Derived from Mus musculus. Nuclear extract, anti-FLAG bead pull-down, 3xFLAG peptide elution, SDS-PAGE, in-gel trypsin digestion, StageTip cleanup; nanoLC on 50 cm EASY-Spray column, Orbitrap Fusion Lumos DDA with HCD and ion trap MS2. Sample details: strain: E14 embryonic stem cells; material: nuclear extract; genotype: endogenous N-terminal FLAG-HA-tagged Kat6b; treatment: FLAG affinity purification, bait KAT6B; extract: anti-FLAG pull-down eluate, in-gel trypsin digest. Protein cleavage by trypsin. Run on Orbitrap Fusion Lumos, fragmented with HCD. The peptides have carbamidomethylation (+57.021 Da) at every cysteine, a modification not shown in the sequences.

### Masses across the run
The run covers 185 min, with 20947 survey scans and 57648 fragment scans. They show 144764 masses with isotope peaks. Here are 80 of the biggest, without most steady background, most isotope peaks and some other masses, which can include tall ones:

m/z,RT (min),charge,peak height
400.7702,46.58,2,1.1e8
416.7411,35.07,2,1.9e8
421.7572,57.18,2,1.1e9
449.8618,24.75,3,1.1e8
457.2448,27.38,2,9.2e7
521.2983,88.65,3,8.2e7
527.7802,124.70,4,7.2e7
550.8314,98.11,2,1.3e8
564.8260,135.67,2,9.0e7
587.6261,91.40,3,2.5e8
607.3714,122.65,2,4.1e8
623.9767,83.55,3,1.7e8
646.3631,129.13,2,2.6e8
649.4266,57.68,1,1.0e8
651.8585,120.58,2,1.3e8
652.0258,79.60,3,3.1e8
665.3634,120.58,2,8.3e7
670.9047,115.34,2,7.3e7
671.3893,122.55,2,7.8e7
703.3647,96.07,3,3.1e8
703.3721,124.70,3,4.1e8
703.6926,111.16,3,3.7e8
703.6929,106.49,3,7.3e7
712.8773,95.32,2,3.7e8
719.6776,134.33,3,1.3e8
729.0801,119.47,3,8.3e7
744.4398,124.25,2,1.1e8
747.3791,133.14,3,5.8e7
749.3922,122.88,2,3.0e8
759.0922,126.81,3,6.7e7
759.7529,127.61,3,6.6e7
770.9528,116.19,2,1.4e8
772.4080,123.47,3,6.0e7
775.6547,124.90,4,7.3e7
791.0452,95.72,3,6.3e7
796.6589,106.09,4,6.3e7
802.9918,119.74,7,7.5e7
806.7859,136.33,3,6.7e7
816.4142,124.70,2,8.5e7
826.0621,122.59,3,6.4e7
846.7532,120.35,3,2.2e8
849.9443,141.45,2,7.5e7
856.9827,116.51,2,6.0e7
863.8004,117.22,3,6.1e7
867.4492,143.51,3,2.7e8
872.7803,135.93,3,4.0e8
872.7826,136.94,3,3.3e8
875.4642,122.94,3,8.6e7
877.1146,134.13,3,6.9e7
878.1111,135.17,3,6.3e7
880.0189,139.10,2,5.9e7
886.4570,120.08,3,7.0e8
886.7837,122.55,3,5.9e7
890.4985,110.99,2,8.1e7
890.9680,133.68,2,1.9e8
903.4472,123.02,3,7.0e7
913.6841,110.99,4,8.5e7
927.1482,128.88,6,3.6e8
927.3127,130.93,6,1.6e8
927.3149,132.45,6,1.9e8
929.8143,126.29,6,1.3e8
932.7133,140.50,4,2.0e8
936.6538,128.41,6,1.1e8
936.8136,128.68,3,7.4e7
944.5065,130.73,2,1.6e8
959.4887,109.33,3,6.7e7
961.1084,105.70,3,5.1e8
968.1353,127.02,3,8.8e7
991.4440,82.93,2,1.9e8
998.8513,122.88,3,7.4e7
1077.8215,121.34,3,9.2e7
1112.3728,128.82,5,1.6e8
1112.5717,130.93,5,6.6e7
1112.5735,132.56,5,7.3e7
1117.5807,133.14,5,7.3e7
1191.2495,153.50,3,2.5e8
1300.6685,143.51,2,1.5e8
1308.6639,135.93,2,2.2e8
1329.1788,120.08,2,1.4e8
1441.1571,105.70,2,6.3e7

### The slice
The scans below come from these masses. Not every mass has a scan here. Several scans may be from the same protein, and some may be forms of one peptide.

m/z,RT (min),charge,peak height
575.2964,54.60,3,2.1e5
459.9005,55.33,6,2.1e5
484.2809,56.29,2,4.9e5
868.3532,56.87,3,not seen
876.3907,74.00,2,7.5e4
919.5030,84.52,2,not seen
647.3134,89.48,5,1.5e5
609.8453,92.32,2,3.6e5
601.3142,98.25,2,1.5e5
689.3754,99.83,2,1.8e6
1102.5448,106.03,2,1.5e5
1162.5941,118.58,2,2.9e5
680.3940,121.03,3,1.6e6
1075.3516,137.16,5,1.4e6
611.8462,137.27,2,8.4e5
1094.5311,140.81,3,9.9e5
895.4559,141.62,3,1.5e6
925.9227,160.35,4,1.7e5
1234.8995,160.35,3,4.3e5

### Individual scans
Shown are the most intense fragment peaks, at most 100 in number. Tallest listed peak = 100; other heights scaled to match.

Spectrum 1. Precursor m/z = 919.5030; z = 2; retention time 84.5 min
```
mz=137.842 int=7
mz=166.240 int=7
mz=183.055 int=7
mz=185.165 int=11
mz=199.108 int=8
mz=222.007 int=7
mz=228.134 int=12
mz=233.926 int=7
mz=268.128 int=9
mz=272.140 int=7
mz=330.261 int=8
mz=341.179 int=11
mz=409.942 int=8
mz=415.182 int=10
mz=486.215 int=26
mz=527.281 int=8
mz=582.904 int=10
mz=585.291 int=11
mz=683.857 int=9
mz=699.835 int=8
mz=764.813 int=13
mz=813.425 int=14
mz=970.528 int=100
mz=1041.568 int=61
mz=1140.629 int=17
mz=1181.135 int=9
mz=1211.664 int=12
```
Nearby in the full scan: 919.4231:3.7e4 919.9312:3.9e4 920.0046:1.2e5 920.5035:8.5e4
Assignment: LVPTSEAVAPQSQELLR, 90%
Peak labels: 970.528 -> y8 | 1041.568 -> y9 | 486.215 -> internal-PTSEA | 1140.629 -> y10 | 813.425 -> y15 2+ | 1211.664 -> y11 | 185.165 -> a2 | 415.182 -> internal-PTSE | 199.108 -> internal-PT

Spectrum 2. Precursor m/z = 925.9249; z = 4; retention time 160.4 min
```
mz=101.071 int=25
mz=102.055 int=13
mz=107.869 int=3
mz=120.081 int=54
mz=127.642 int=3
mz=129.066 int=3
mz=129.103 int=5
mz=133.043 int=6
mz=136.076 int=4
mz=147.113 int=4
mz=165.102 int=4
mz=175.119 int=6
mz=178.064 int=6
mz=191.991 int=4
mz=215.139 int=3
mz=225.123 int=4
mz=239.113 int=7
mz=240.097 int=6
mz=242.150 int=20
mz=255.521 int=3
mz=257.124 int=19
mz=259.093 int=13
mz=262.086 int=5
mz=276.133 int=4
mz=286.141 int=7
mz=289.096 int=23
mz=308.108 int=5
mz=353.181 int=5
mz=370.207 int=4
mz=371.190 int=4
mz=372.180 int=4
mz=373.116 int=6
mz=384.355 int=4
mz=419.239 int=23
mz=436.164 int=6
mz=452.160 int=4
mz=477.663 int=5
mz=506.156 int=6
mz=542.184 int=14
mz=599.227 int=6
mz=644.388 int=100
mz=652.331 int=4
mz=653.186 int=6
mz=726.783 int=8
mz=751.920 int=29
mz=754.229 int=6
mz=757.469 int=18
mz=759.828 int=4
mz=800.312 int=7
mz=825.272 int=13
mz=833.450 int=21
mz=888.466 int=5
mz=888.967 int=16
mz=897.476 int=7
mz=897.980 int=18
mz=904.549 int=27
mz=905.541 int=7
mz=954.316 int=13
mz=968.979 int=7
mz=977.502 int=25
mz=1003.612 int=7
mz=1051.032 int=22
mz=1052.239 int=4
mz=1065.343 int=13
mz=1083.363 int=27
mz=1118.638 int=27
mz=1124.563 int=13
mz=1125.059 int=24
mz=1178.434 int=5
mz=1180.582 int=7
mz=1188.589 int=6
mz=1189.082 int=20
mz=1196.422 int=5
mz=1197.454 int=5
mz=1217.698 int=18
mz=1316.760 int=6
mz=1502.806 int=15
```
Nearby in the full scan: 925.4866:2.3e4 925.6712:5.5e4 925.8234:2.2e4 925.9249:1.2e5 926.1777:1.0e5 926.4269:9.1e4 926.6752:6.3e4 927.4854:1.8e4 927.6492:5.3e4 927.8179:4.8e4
Assignment: CTEDM(ox)TAEELQQFFCQYGEVVDVFIPKPFR at M+1, 99%
Peak labels: 644.388 -> y5 | 120.081 -> immonium F | 751.920 -> y13 2+ | 1083.363 -> b9 | 904.549 -> y7 | 1118.638 -> y9 | 977.502 -> y16 2+ | 101.071 -> immonium Q | 1125.059 -> y18 2+ 13C | 419.239 -> y3 | 289.096 -> internal-CQ | 1051.032 -> y17 2+ | 833.450 -> y14 2+ | 1189.082 -> y19 2+ 13C | 242.150 -> internal-LQ | 257.124 -> internal-QQ | 1217.698 -> y10 | 757.469 -> y6 | 897.980 -> y15 2+ 13C | 888.967 -> y15-NH3 2+ | 1065.343 -> b9-H2O | 954.316 -> b8 | 1124.563 -> y18 2+ | 102.055 -> immonium E | 825.272 -> b7 | 259.093 -> internal-EE | 1003.612 -> y8 | 897.476 -> y15 2+ | 286.141 -> internal-GEV | 968.979 -> y16-NH3 2+ | 653.186 -> b5 | 436.164 -> internal-FCQ | 133.043 -> a1 | 506.156 -> b4 | 599.227 -> internal-FCQY | 754.229 -> b6 | 175.119 -> y1 | 1316.760 -> y11 | 373.116 -> b3-H2O | 1188.589 -> y19 2+ | 262.086 -> b2 | 308.108 -> internal-FC | 888.466 -> y15-H2O 2+ | 1196.422 -> b10 | 353.181 -> internal-ELQ-H2O | 1178.434 -> b10-H2O | 136.076 -> immonium Y | 371.190 -> internal-ELQ | 452.160 -> internal-CQY | 370.207 -> internal-LQQ | 276.133 -> internal-QF

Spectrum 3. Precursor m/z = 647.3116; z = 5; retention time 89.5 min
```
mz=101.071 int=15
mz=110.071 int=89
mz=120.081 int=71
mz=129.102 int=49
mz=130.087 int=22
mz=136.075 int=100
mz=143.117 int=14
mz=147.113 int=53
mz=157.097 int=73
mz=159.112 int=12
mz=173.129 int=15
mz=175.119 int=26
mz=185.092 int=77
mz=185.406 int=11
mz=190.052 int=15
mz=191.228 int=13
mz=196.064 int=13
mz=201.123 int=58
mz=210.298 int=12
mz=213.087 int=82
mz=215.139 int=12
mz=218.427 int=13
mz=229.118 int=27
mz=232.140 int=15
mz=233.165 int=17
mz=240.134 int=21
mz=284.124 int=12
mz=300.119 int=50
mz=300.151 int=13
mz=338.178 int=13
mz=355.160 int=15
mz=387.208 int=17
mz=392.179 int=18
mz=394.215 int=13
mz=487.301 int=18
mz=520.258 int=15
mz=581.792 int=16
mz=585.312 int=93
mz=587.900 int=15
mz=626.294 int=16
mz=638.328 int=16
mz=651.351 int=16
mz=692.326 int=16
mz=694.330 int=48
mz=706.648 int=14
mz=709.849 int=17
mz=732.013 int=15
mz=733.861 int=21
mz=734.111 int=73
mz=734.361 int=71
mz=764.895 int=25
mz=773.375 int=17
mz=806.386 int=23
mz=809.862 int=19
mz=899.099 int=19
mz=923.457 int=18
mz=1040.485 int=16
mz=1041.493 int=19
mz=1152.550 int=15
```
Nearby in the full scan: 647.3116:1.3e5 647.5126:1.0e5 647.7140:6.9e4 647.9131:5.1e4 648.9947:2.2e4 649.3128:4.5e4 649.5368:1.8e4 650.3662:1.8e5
Assignment: SPDPAAYISHLPVHQDGSCNGLQHYAALGR at M+1, 85%; else SPDPAAYISHLPVHQDGSCN(deam)GLQHYAALGR, 5%
The extra dalton could be deamidation or an isotope peak.
Peak labels under the best match: 136.075 -> immonium Y | 110.071 -> immonium H | 185.092 -> b2 | 157.097 -> a2 | 734.361 -> b14-H2O 2+ | 300.119 -> b3 | 175.119 -> y1 | 806.386 -> y22 3+ | 240.134 -> internal-PAA | 809.862 -> y15 2+ | 487.301 -> y5 | 1040.485 -> y19 2+ | 101.071 -> immonium Q | 355.160 -> internal-DPAA | 232.140 -> y2 | 1152.550 -> b11 | 394.215 -> y7 2+ | 284.124 -> internal-DPA

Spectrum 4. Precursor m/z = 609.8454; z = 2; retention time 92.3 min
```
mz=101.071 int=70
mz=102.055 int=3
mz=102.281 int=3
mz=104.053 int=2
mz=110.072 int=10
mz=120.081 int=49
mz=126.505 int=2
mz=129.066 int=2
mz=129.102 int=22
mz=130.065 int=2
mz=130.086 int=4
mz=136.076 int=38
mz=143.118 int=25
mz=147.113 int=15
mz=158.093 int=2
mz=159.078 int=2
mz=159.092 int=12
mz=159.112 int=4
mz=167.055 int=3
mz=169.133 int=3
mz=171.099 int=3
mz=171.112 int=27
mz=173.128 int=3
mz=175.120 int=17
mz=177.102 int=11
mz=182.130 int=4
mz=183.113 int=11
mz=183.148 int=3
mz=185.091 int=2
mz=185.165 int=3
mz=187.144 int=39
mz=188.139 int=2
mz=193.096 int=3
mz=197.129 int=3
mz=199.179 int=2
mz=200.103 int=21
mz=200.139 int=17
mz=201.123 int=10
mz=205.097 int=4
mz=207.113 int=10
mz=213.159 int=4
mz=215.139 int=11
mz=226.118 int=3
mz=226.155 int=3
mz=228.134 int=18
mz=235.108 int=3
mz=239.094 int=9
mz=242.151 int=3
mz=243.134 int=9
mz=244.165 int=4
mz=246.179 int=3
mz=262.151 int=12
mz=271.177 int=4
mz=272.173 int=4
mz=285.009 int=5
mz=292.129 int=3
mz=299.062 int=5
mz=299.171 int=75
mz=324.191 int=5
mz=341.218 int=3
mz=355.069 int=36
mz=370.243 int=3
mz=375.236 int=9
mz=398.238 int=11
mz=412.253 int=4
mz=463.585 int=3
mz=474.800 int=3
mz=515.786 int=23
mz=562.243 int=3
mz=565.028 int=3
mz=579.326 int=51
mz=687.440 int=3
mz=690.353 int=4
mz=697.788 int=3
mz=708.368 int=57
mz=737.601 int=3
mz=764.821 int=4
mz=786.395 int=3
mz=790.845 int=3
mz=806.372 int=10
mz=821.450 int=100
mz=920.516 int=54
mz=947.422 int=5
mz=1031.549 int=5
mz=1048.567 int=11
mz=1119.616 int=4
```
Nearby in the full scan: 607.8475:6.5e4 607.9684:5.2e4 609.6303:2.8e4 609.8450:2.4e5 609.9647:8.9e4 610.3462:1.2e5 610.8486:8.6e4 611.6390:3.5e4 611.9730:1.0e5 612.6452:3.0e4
Assignment: VAQVLEGFISR, 99%
Peak labels: 821.450 -> y7 | 299.171 -> b3 | 101.071 -> immonium Q | 708.368 -> y6 | 920.516 -> y8 | 579.326 -> y5 | 120.081 -> immonium F | 171.112 -> b2 | 143.118 -> a2 | 515.786 -> y9-H2O 2+ | 200.103 -> internal-AQ | 228.134 -> internal-QV | 175.120 -> y1 | 200.139 -> internal-QV-CO | 262.151 -> y2 | 215.139 -> internal-LE-CO | 177.102 -> internal-GF-CO | 183.113 -> internal-IS-H2O | 398.238 -> b4 | 1048.567 -> y9 | 201.123 -> internal-IS | 243.134 -> internal-LE | 375.236 -> y3 | 1031.549 -> y9-NH3 | 205.097 -> internal-GF | 412.253 -> internal-AQVL | 1119.616 -> y10 | 690.353 -> y6-H2O | 271.177 -> a3 | 213.159 -> internal-VL | 102.055 -> immonium E | 370.243 -> a4 | 341.218 -> internal-QVL | 173.128 -> internal-IS-CO | 185.165 -> internal-VL-CO | 158.093 -> y1-NH3

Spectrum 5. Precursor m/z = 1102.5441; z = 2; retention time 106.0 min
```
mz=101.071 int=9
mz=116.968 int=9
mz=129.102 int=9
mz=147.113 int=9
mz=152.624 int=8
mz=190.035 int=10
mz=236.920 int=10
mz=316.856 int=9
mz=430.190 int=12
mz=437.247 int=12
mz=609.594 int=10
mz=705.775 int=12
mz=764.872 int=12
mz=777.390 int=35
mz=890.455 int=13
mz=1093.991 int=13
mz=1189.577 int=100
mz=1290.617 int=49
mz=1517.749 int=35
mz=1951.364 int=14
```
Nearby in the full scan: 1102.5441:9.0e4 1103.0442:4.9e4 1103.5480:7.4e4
Assignment: DSVGAASVNLTPSDLPQDVYR, 90%
Peak labels: 1189.577 -> y10 | 1290.617 -> y11 | 777.390 -> y6 | 1517.749 -> y13 | 437.247 -> y3 | 430.190 -> b5 | 101.071 -> immonium Q

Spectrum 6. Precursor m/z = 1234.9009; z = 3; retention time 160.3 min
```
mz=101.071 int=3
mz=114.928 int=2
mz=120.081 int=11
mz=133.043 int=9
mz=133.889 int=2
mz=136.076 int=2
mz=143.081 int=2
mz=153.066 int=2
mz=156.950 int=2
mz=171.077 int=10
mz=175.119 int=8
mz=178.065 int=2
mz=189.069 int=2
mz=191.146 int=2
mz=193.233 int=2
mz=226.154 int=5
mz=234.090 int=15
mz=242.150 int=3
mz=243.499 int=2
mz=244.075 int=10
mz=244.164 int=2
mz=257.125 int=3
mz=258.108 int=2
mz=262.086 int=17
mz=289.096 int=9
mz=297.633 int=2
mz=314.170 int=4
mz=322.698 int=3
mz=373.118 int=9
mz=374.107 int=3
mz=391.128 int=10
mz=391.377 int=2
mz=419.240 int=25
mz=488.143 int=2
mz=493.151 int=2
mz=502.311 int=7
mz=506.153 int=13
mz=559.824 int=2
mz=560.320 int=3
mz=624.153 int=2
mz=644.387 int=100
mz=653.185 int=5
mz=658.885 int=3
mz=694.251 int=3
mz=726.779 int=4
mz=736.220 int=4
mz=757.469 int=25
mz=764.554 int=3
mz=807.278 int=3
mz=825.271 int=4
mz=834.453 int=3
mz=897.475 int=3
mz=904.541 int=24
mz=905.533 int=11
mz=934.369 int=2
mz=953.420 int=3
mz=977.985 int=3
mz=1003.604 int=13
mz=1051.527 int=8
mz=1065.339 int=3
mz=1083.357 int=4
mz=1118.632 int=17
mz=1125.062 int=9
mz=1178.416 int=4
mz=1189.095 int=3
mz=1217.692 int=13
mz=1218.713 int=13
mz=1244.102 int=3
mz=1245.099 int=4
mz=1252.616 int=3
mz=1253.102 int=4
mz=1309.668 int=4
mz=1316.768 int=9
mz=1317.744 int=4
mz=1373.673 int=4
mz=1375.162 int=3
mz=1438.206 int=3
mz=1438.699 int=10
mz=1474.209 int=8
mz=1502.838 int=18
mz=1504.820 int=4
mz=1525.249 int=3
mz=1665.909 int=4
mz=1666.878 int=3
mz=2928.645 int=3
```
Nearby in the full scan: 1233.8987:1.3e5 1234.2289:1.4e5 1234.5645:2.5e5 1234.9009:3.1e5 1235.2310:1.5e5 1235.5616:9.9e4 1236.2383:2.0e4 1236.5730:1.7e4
Assignment: CTEDM(ox)TAEELQQFFCQ(deam)YGEVVDVFIPKPFR at M+2, 90%
Peak labels: 644.387 -> y5 | 757.469 -> y6 | 419.240 -> y3 | 904.541 -> y7 | 1502.838 -> y13 | 1118.632 -> y9 | 262.086 -> b2 | 234.090 -> a2 | 1003.604 -> y8 | 506.153 -> b4 | 1217.692 -> y10 | 120.081 -> immonium F | 391.128 -> b3 | 244.075 -> b2-H2O | 1438.699 -> y23 2+ | 1125.062 -> y18 2+ | 373.118 -> b3-H2O | 133.043 -> a1 | 1316.768 -> y11 | 1474.209 -> y24 2+ | 175.119 -> y1 | 1051.527 -> y17 2+ | 502.311 -> y8 2+ | 653.185 -> b5 | 226.154 -> internal-PK | 1253.102 -> y20 2+ | 1665.909 -> y14 | 825.271 -> b7 | 1309.668 -> y21 2+ | 314.170 -> internal-VVD | 1178.416 -> b10-H2O | 736.220 -> b6-H2O | 1083.357 -> b9 | 807.278 -> b7-H2O | 1189.095 -> y19 2+ | 1244.102 -> y20-H2O 2+ | 1065.339 -> b9-H2O | 977.985 -> y16 2+ | 101.071 -> immonium Q | 322.698 -> y5 2+ | 658.885 -> y11 2+ | 242.150 -> internal-LQ | 257.125 -> internal-QQ | 559.824 -> y9 2+ | 488.143 -> b4-H2O | 136.076 -> immonium Y

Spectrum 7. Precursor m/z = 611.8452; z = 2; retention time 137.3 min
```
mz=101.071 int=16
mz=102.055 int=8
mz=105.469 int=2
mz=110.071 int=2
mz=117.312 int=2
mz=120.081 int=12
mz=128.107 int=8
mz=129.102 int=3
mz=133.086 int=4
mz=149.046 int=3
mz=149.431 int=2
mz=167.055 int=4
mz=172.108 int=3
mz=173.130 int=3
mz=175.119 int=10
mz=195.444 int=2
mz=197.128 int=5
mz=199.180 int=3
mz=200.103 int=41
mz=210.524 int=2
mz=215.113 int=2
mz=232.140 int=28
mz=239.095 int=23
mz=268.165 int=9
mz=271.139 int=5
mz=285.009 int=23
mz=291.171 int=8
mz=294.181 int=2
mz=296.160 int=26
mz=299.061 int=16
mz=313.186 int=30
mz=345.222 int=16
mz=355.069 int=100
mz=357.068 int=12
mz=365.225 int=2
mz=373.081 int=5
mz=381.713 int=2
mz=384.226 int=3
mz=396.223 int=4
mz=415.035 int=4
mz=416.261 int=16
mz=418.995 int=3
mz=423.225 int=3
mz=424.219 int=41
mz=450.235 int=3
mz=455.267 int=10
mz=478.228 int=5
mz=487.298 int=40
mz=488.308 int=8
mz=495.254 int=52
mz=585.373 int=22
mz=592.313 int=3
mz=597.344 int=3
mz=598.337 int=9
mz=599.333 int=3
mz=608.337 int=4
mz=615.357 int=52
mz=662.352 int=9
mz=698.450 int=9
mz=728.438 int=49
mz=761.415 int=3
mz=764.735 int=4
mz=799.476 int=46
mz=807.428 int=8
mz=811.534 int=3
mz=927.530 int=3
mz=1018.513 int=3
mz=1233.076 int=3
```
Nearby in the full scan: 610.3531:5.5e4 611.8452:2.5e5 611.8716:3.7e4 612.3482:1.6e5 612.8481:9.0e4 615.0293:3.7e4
Assignment: (pyro)-QLAQALQAALGR, 99%
Peak labels: 495.254 -> b5 | 615.357 -> y6 | 728.438 -> y7 | 799.476 -> y8 | 424.219 -> b4 | 200.103 -> internal-AQ | 487.298 -> y5 | 313.186 -> internal-LAQ | 232.140 -> y2 | 296.160 -> b3 | 101.071 -> immonium Q | 345.222 -> y3 | 416.261 -> y4 | 175.119 -> y1 | 598.337 -> y6-NH3 | 268.165 -> a3 | 807.428 -> b8 | 197.128 -> a2 | 271.139 -> internal-AQA | 478.228 -> b5-NH3 | 608.337 -> b6 | 396.223 -> a4 | 172.108 -> internal-AQ-CO | 927.530 -> y9 | 384.226 -> internal-LAQA | 215.113 -> y2-NH3

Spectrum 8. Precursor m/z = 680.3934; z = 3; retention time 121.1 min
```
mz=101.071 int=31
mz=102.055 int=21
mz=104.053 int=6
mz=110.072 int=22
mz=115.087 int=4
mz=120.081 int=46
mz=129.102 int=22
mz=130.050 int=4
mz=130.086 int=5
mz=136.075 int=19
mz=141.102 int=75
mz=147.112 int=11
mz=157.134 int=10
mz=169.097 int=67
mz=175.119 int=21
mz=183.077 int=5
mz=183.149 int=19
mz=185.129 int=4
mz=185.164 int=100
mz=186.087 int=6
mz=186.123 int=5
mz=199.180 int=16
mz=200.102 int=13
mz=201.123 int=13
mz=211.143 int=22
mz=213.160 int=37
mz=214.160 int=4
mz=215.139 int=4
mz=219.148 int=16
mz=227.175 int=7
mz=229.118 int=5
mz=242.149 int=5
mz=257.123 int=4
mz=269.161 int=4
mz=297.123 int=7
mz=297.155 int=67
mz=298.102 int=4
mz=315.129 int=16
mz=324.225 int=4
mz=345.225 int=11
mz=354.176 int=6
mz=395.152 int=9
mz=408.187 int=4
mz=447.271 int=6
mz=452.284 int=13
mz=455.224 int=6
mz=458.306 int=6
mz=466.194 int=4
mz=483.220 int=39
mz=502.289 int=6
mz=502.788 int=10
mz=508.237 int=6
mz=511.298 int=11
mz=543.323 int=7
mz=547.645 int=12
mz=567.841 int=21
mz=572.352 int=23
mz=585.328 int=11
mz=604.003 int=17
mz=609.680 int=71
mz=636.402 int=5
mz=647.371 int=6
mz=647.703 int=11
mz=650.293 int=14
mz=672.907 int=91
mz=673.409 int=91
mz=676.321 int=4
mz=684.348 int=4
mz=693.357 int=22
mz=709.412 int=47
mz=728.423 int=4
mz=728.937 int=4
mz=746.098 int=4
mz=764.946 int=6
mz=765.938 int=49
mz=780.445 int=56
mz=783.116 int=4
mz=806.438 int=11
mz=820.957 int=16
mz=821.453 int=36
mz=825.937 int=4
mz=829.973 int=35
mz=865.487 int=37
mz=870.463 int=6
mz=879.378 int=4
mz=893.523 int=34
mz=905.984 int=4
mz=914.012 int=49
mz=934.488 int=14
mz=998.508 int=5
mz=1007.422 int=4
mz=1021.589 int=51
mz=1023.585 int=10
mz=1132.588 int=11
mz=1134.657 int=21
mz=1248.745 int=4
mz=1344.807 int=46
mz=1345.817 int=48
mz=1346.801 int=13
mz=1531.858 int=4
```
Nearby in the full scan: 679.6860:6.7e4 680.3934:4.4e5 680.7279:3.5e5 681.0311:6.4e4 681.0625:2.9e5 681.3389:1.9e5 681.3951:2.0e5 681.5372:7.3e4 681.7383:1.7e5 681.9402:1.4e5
Assignment: VLPAQGEPLIQLAHNLGLR, 99%
Peak labels: 185.164 -> a2 | 673.409 -> y12 2+ 13C | 672.907 -> y12 2+ | 141.102 -> internal-PA-CO | 609.680 -> y17 3+ | 169.097 -> internal-PA | 297.155 -> internal-PAQ | 780.445 -> y7 | 1021.589 -> y9 | 914.012 -> y17 2+ | 765.938 -> y14 2+ | 1345.817 -> y12 13C | 709.412 -> y6 | 1344.807 -> y12 | 483.220 -> internal-PAQGE | 865.487 -> y16 2+ | 213.160 -> b2 | 821.453 -> y15-NH3 2+ | 829.973 -> y15 2+ | 893.523 -> y8 | 101.071 -> immonium Q | 572.352 -> y5 | 110.072 -> immonium H | 211.143 -> internal-LP | 567.841 -> y10 2+ | 102.055 -> immonium E | 175.119 -> y1 | 183.149 -> internal-LP-CO | 199.180 -> internal-LI-CO | 315.129 -> internal-QGE | 820.957 -> y15-H2O 2+ | 200.102 -> internal-AQ | 452.284 -> internal-PLIQ | 511.298 -> y9 2+ | 647.703 -> y18 3+ 13C | 345.225 -> y3 | 502.788 -> y9-NH3 2+ | 157.134 -> internal-LA-CO | 227.175 -> internal-LI | 354.176 -> internal-PAQG | 647.371 -> y18 3+ | 458.306 -> y4 | 186.087 -> internal-QG | 447.271 -> y8 2+ | 242.149 -> internal-IQ | 324.225 -> internal-PLI | 728.423 -> y13-H2O 2+ | 257.123 -> internal-AQG | 185.129 -> internal-LA

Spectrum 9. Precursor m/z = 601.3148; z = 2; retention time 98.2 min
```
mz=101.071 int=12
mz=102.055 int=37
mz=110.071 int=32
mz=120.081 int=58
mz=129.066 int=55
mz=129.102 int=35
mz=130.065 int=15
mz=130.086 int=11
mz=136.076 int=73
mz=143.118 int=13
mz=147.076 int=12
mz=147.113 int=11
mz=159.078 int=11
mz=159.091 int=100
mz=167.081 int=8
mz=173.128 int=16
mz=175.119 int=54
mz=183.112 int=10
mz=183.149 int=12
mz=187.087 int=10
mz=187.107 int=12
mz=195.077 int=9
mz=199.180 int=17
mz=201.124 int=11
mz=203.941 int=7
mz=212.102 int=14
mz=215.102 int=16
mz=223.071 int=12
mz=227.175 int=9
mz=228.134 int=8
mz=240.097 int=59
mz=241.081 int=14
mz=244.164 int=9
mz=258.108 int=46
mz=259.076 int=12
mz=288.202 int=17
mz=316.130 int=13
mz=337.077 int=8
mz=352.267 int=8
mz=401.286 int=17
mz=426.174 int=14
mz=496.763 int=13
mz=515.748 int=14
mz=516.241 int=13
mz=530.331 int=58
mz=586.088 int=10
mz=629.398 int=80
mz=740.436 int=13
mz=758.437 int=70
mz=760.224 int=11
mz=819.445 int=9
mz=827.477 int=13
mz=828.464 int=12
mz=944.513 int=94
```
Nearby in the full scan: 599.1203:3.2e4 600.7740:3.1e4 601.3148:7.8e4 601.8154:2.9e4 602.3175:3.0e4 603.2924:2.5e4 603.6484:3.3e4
Assignment: EQWEVELLR, 99%
Peak labels: 159.091 -> immonium W | 944.513 -> y7 | 629.398 -> y5 | 758.437 -> y6 | 240.097 -> b2-H2O | 530.331 -> y4 | 175.119 -> y1 | 258.108 -> b2 | 102.055 -> a1 | 401.286 -> y3 | 199.180 -> internal-LL-CO | 288.202 -> y2 | 426.174 -> b3-H2O | 241.081 -> b2-NH3 | 740.436 -> y6-H2O | 316.130 -> internal-WE | 101.071 -> immonium Q | 227.175 -> internal-LL

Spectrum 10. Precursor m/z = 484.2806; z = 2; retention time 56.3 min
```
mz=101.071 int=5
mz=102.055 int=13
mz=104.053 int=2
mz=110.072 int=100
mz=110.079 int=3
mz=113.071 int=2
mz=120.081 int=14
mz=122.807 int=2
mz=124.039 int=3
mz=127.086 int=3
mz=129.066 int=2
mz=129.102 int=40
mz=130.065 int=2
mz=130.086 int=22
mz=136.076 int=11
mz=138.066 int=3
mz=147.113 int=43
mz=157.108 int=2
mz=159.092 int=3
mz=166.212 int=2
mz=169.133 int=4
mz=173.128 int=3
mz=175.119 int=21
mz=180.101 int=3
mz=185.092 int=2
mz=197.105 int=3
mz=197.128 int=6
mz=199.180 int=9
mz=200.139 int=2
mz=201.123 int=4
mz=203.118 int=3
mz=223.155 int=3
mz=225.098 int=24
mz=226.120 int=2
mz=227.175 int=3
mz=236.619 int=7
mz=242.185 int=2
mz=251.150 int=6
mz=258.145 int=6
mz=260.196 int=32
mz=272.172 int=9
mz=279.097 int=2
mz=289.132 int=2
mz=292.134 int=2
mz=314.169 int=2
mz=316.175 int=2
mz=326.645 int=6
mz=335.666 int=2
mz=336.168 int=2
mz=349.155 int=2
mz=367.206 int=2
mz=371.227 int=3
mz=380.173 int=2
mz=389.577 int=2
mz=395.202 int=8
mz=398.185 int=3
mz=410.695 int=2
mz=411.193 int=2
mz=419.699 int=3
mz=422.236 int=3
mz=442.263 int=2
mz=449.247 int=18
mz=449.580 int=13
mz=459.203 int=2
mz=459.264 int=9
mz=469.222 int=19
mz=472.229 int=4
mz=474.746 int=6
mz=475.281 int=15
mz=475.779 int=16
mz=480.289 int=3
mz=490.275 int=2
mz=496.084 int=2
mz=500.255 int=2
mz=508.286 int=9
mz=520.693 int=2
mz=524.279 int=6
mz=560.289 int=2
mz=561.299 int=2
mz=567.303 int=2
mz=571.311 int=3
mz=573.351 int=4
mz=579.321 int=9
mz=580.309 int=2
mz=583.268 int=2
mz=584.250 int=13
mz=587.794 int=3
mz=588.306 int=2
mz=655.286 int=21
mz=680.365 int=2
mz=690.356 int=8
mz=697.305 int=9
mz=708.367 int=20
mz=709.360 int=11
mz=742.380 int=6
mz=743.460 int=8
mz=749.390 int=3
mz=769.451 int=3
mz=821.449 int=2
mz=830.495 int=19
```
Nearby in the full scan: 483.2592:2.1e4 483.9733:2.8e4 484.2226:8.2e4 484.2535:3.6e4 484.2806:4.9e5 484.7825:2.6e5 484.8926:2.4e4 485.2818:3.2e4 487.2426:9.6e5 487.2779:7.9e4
Assignment: HSGLLAELK, 99%
Peak labels: 110.072 -> immonium H | 147.113 -> y1 | 129.102 -> y1-H2O | 260.196 -> y2 | 225.098 -> b2 | 130.086 -> y1-NH3 | 708.367 -> b7 | 830.495 -> y8 | 102.055 -> immonium E | 199.180 -> internal-LL-CO | 508.286 -> b5 | 579.321 -> b6 | 690.356 -> b7-H2O | 743.460 -> y7 | 395.202 -> b4 | 258.145 -> internal-SGL | 480.289 -> a5 | 227.175 -> internal-LL | 197.105 -> a2 | 371.227 -> y3-H2O | 821.449 -> b8 | 242.185 -> y2-H2O | 442.263 -> y4-H2O | 314.169 -> internal-LAE | 367.206 -> a4 | 490.275 -> b5-H2O

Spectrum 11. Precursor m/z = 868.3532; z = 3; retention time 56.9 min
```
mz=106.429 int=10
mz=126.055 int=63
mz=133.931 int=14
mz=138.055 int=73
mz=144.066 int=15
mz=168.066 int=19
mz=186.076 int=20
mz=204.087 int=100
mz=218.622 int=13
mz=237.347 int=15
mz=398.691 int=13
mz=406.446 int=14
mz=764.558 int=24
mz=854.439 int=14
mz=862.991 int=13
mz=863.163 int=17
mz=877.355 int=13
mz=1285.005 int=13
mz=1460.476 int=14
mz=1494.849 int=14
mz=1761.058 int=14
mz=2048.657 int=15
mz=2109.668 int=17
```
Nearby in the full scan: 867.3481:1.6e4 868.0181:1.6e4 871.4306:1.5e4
Assignment: no confident match

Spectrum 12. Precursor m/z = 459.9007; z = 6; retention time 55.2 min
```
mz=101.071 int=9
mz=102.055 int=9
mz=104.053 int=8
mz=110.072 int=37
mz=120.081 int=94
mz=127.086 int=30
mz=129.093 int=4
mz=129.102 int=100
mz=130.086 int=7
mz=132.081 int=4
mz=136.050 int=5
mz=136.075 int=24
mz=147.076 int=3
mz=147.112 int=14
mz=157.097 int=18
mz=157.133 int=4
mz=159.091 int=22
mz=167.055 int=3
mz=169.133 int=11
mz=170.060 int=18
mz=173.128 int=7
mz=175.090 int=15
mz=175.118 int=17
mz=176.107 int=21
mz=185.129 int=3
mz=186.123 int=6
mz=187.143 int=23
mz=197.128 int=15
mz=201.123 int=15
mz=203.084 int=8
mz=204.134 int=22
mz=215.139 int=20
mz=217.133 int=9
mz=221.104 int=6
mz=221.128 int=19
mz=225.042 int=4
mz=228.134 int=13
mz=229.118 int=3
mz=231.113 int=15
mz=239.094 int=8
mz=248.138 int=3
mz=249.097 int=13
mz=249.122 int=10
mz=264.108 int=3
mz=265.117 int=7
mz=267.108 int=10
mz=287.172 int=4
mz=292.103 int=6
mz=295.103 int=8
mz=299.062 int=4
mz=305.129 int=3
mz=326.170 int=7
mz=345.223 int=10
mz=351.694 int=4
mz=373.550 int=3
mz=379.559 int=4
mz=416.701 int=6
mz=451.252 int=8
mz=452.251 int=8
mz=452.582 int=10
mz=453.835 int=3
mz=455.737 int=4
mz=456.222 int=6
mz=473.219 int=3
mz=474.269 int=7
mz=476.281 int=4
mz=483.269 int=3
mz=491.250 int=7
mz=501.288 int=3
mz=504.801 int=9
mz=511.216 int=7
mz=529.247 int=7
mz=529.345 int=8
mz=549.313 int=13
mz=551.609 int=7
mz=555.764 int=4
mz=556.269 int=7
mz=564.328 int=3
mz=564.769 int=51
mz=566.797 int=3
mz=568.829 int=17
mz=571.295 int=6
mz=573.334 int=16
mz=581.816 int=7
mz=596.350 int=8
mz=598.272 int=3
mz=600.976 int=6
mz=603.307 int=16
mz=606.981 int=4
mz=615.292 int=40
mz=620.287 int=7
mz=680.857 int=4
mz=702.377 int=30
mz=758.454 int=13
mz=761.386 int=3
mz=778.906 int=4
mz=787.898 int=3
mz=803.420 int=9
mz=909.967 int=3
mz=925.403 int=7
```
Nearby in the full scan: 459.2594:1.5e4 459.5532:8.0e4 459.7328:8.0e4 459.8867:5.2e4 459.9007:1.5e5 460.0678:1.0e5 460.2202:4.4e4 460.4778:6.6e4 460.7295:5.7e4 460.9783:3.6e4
Assignment: no peptide assigned

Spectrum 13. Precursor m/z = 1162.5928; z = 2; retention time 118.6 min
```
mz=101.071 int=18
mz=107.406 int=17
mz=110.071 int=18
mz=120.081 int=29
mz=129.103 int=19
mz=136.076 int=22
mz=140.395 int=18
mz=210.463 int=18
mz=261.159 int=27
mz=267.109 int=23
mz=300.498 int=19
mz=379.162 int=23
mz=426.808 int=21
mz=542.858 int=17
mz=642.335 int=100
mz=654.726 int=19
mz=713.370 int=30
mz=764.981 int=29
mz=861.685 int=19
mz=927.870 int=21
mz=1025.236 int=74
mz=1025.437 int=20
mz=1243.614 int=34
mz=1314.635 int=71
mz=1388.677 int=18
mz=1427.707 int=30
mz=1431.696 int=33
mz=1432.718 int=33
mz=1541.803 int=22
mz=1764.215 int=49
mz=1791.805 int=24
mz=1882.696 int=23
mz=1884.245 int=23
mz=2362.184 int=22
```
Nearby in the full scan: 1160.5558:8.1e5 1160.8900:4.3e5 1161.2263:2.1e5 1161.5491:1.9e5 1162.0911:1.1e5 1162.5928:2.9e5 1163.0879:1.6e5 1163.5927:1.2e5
Assignment: YSQYLQLLASDTQVAPCLPR at M+1, 90%
Peak labels: 642.335 -> y5 | 1314.635 -> y12 | 1243.614 -> y11 | 1427.707 -> y13 | 713.370 -> y6 | 379.162 -> b3 | 136.076 -> immonium Y | 101.071 -> immonium Q

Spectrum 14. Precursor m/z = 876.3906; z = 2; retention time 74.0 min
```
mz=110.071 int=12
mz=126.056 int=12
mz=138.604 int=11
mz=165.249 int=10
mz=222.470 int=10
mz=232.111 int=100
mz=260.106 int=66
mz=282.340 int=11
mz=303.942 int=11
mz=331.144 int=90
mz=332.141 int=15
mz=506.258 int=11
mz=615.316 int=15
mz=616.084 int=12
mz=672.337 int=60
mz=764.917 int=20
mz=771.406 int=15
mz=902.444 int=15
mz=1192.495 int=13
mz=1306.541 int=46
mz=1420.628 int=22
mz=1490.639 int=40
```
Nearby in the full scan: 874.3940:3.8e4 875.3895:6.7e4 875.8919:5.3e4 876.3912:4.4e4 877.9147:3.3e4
Assignment: CVAIDCEMVGTGPQGR at M+2, 90%
Peak labels: 232.111 -> a2 | 331.144 -> b3 | 260.106 -> b2 | 672.337 -> y7 | 1306.541 -> y12 | 902.444 -> y9 | 771.406 -> y8 | 615.316 -> y6

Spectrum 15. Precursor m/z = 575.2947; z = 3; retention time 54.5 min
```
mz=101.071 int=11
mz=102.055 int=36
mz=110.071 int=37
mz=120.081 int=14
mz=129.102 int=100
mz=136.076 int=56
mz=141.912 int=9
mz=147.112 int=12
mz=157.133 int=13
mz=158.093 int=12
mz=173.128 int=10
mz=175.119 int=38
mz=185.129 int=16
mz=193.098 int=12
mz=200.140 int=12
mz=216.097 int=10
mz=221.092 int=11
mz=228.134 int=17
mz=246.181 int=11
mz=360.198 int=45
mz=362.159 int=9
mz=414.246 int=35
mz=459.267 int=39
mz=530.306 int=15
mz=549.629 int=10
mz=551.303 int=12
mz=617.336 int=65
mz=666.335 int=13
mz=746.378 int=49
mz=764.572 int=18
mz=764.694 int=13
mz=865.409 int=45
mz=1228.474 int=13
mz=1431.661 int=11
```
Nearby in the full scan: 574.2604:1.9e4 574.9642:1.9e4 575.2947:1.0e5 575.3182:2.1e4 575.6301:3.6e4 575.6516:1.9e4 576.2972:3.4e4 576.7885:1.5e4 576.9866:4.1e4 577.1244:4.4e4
Assignment: ALHAQSQELESAVGQR, 99%
Peak labels: 617.336 -> y6 | 746.378 -> y7 | 865.409 -> b8 | 360.198 -> y3 | 459.267 -> y4 | 175.119 -> y1 | 110.071 -> immonium H | 102.055 -> immonium E | 228.134 -> internal-AVG | 185.129 -> b2 | 530.306 -> y5 | 666.335 -> y12 2+ | 157.133 -> a2 | 158.093 -> y1-NH3 | 101.071 -> immonium Q | 216.097 -> internal-QS

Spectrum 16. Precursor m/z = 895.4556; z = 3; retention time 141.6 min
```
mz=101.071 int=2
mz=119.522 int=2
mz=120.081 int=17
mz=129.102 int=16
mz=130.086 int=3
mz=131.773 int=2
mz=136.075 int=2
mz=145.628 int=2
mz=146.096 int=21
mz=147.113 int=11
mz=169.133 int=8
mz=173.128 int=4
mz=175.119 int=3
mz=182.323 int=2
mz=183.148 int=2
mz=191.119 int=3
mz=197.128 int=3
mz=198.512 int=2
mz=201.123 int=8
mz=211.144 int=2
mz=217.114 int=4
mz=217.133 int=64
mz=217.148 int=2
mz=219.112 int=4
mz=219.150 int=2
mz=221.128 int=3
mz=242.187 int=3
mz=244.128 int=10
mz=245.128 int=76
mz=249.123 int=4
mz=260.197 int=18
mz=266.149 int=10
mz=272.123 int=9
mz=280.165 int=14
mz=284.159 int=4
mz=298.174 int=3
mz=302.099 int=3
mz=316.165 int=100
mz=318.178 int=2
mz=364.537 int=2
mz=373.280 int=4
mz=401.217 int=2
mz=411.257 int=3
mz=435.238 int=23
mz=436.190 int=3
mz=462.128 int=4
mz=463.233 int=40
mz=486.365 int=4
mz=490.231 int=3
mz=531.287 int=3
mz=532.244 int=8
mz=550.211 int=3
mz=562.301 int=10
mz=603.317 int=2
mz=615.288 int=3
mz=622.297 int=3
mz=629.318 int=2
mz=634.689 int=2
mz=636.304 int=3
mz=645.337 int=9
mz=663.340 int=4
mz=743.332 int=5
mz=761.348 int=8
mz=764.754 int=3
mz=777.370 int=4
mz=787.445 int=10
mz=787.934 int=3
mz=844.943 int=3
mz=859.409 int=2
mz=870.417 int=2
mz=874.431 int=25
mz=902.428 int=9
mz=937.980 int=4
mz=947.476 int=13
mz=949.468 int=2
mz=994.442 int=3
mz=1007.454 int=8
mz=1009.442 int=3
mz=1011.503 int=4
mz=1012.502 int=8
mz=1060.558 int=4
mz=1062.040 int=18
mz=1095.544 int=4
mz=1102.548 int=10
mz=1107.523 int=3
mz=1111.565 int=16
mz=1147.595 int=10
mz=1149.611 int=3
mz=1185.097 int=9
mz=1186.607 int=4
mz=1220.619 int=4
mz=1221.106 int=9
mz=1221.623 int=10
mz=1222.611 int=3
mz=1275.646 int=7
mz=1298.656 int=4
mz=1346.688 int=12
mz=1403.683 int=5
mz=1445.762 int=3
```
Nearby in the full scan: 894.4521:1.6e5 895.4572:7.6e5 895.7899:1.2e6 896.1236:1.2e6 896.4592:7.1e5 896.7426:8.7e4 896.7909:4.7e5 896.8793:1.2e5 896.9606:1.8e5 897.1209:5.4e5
Assignment: (+26)-AFAFVTFADDKVAQSLCGEDLIIK, 90%
Peak labels: 316.165 -> b3 | 245.128 -> b2 | 217.133 -> a2 | 463.233 -> b4 | 435.238 -> a4 | 1062.040 -> y19 2+ | 260.197 -> y2 | 120.081 -> immonium F | 129.102 -> y1-H2O | 1111.565 -> y20 2+ | 947.476 -> y8 | 1346.688 -> y12 | 147.113 -> y1 | 1147.595 -> y10 | 244.128 -> internal-DK | 562.301 -> b5 | 787.445 -> y7 | 1102.548 -> y20-H2O 2+ | 645.337 -> b6-H2O | 1185.097 -> y21 2+ | 201.123 -> internal-VT | 1275.646 -> y11 | 486.365 -> y4 | 1011.503 -> y18 2+ | 462.128 -> internal-CGED | 373.280 -> y3 | 663.340 -> b6 | 1060.558 -> y9 | 1220.619 -> y22 2+ | 219.112 -> internal-FA | 173.128 -> internal-VT-CO | 937.980 -> y17 2+ | 249.123 -> internal-TF | 1445.762 -> y13 | 221.128 -> internal-TF-CO | 302.099 -> internal-ADD | 844.943 -> y15 2+ | 242.187 -> y2-H2O | 191.119 -> internal-FA-CO | 130.086 -> y1-NH3 | 949.468 -> b17 2+ | 318.178 -> internal-AFV | 629.318 -> y11-H2O 2+ | 101.071 -> immonium Q

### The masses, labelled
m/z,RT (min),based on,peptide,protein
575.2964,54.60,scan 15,ALHAQSQELESAVGQR,Haus5
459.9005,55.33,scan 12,not assigned,-
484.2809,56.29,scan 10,HSGLLAELK,Haus5
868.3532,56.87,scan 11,not assigned,-
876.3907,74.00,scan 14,CVAIDCEMVGTGPQGR at M+2,Aen
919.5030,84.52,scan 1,LVPTSEAVAPQSQELLR,Haus5
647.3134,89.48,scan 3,SPDPAAYISHLPVHQDGSCNGLQHYAALGR at M+1,Polrmt
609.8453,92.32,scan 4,VAQVLEGFISR,Polrmt
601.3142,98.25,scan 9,EQWEVELLR,Polrmt
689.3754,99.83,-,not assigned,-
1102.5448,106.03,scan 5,DSVGAASVNLTPSDLPQDVYR,Polrmt
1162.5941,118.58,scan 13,YSQYLQLLASDTQVAPCLPR at M+1,Polrmt
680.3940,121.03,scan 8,VLPAQGEPLIQLAHNLGLR,Polrmt
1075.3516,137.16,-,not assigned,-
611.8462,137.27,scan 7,(pyro)-QLAQALQAALGR,Polrmt
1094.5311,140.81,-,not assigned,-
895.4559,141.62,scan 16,(+26)-AFAFVTFADDKVAQSLCGEDLIIK,Tardbp
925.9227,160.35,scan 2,CTEDM(ox)TAEELQQFFCQYGEVVDVFIPKPFR at M+1,Tardbp
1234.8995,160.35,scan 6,CTEDM(ox)TAEELQQFFCQ(deam)YGEVVDVFIPKPFR at M+2,Tardbp

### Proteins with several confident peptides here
- Scans 1, 10 and 15: 3 peptides of HAUS augmin-like complex subunit 5 (Haus5, Q9D786). These scans cover residues 348-372 and 429-445 of its 619 residues.
- Scans 2, 6 and 16: 2 peptides of TAR DNA-binding protein 43 (Tardbp, Q921F2). These scans cover residues 198-251 of its 414 residues.
- Scans 3, 4, 5, 7, 8, 9 and 13: 7 peptides of DNA-directed RNA polymerase, mitochondrial (Polrmt, Q8BKF1). These scans cover residues 159-170, 411-419, 461-479, 502-521, 878-928 and 948-958 of its 1207 residues.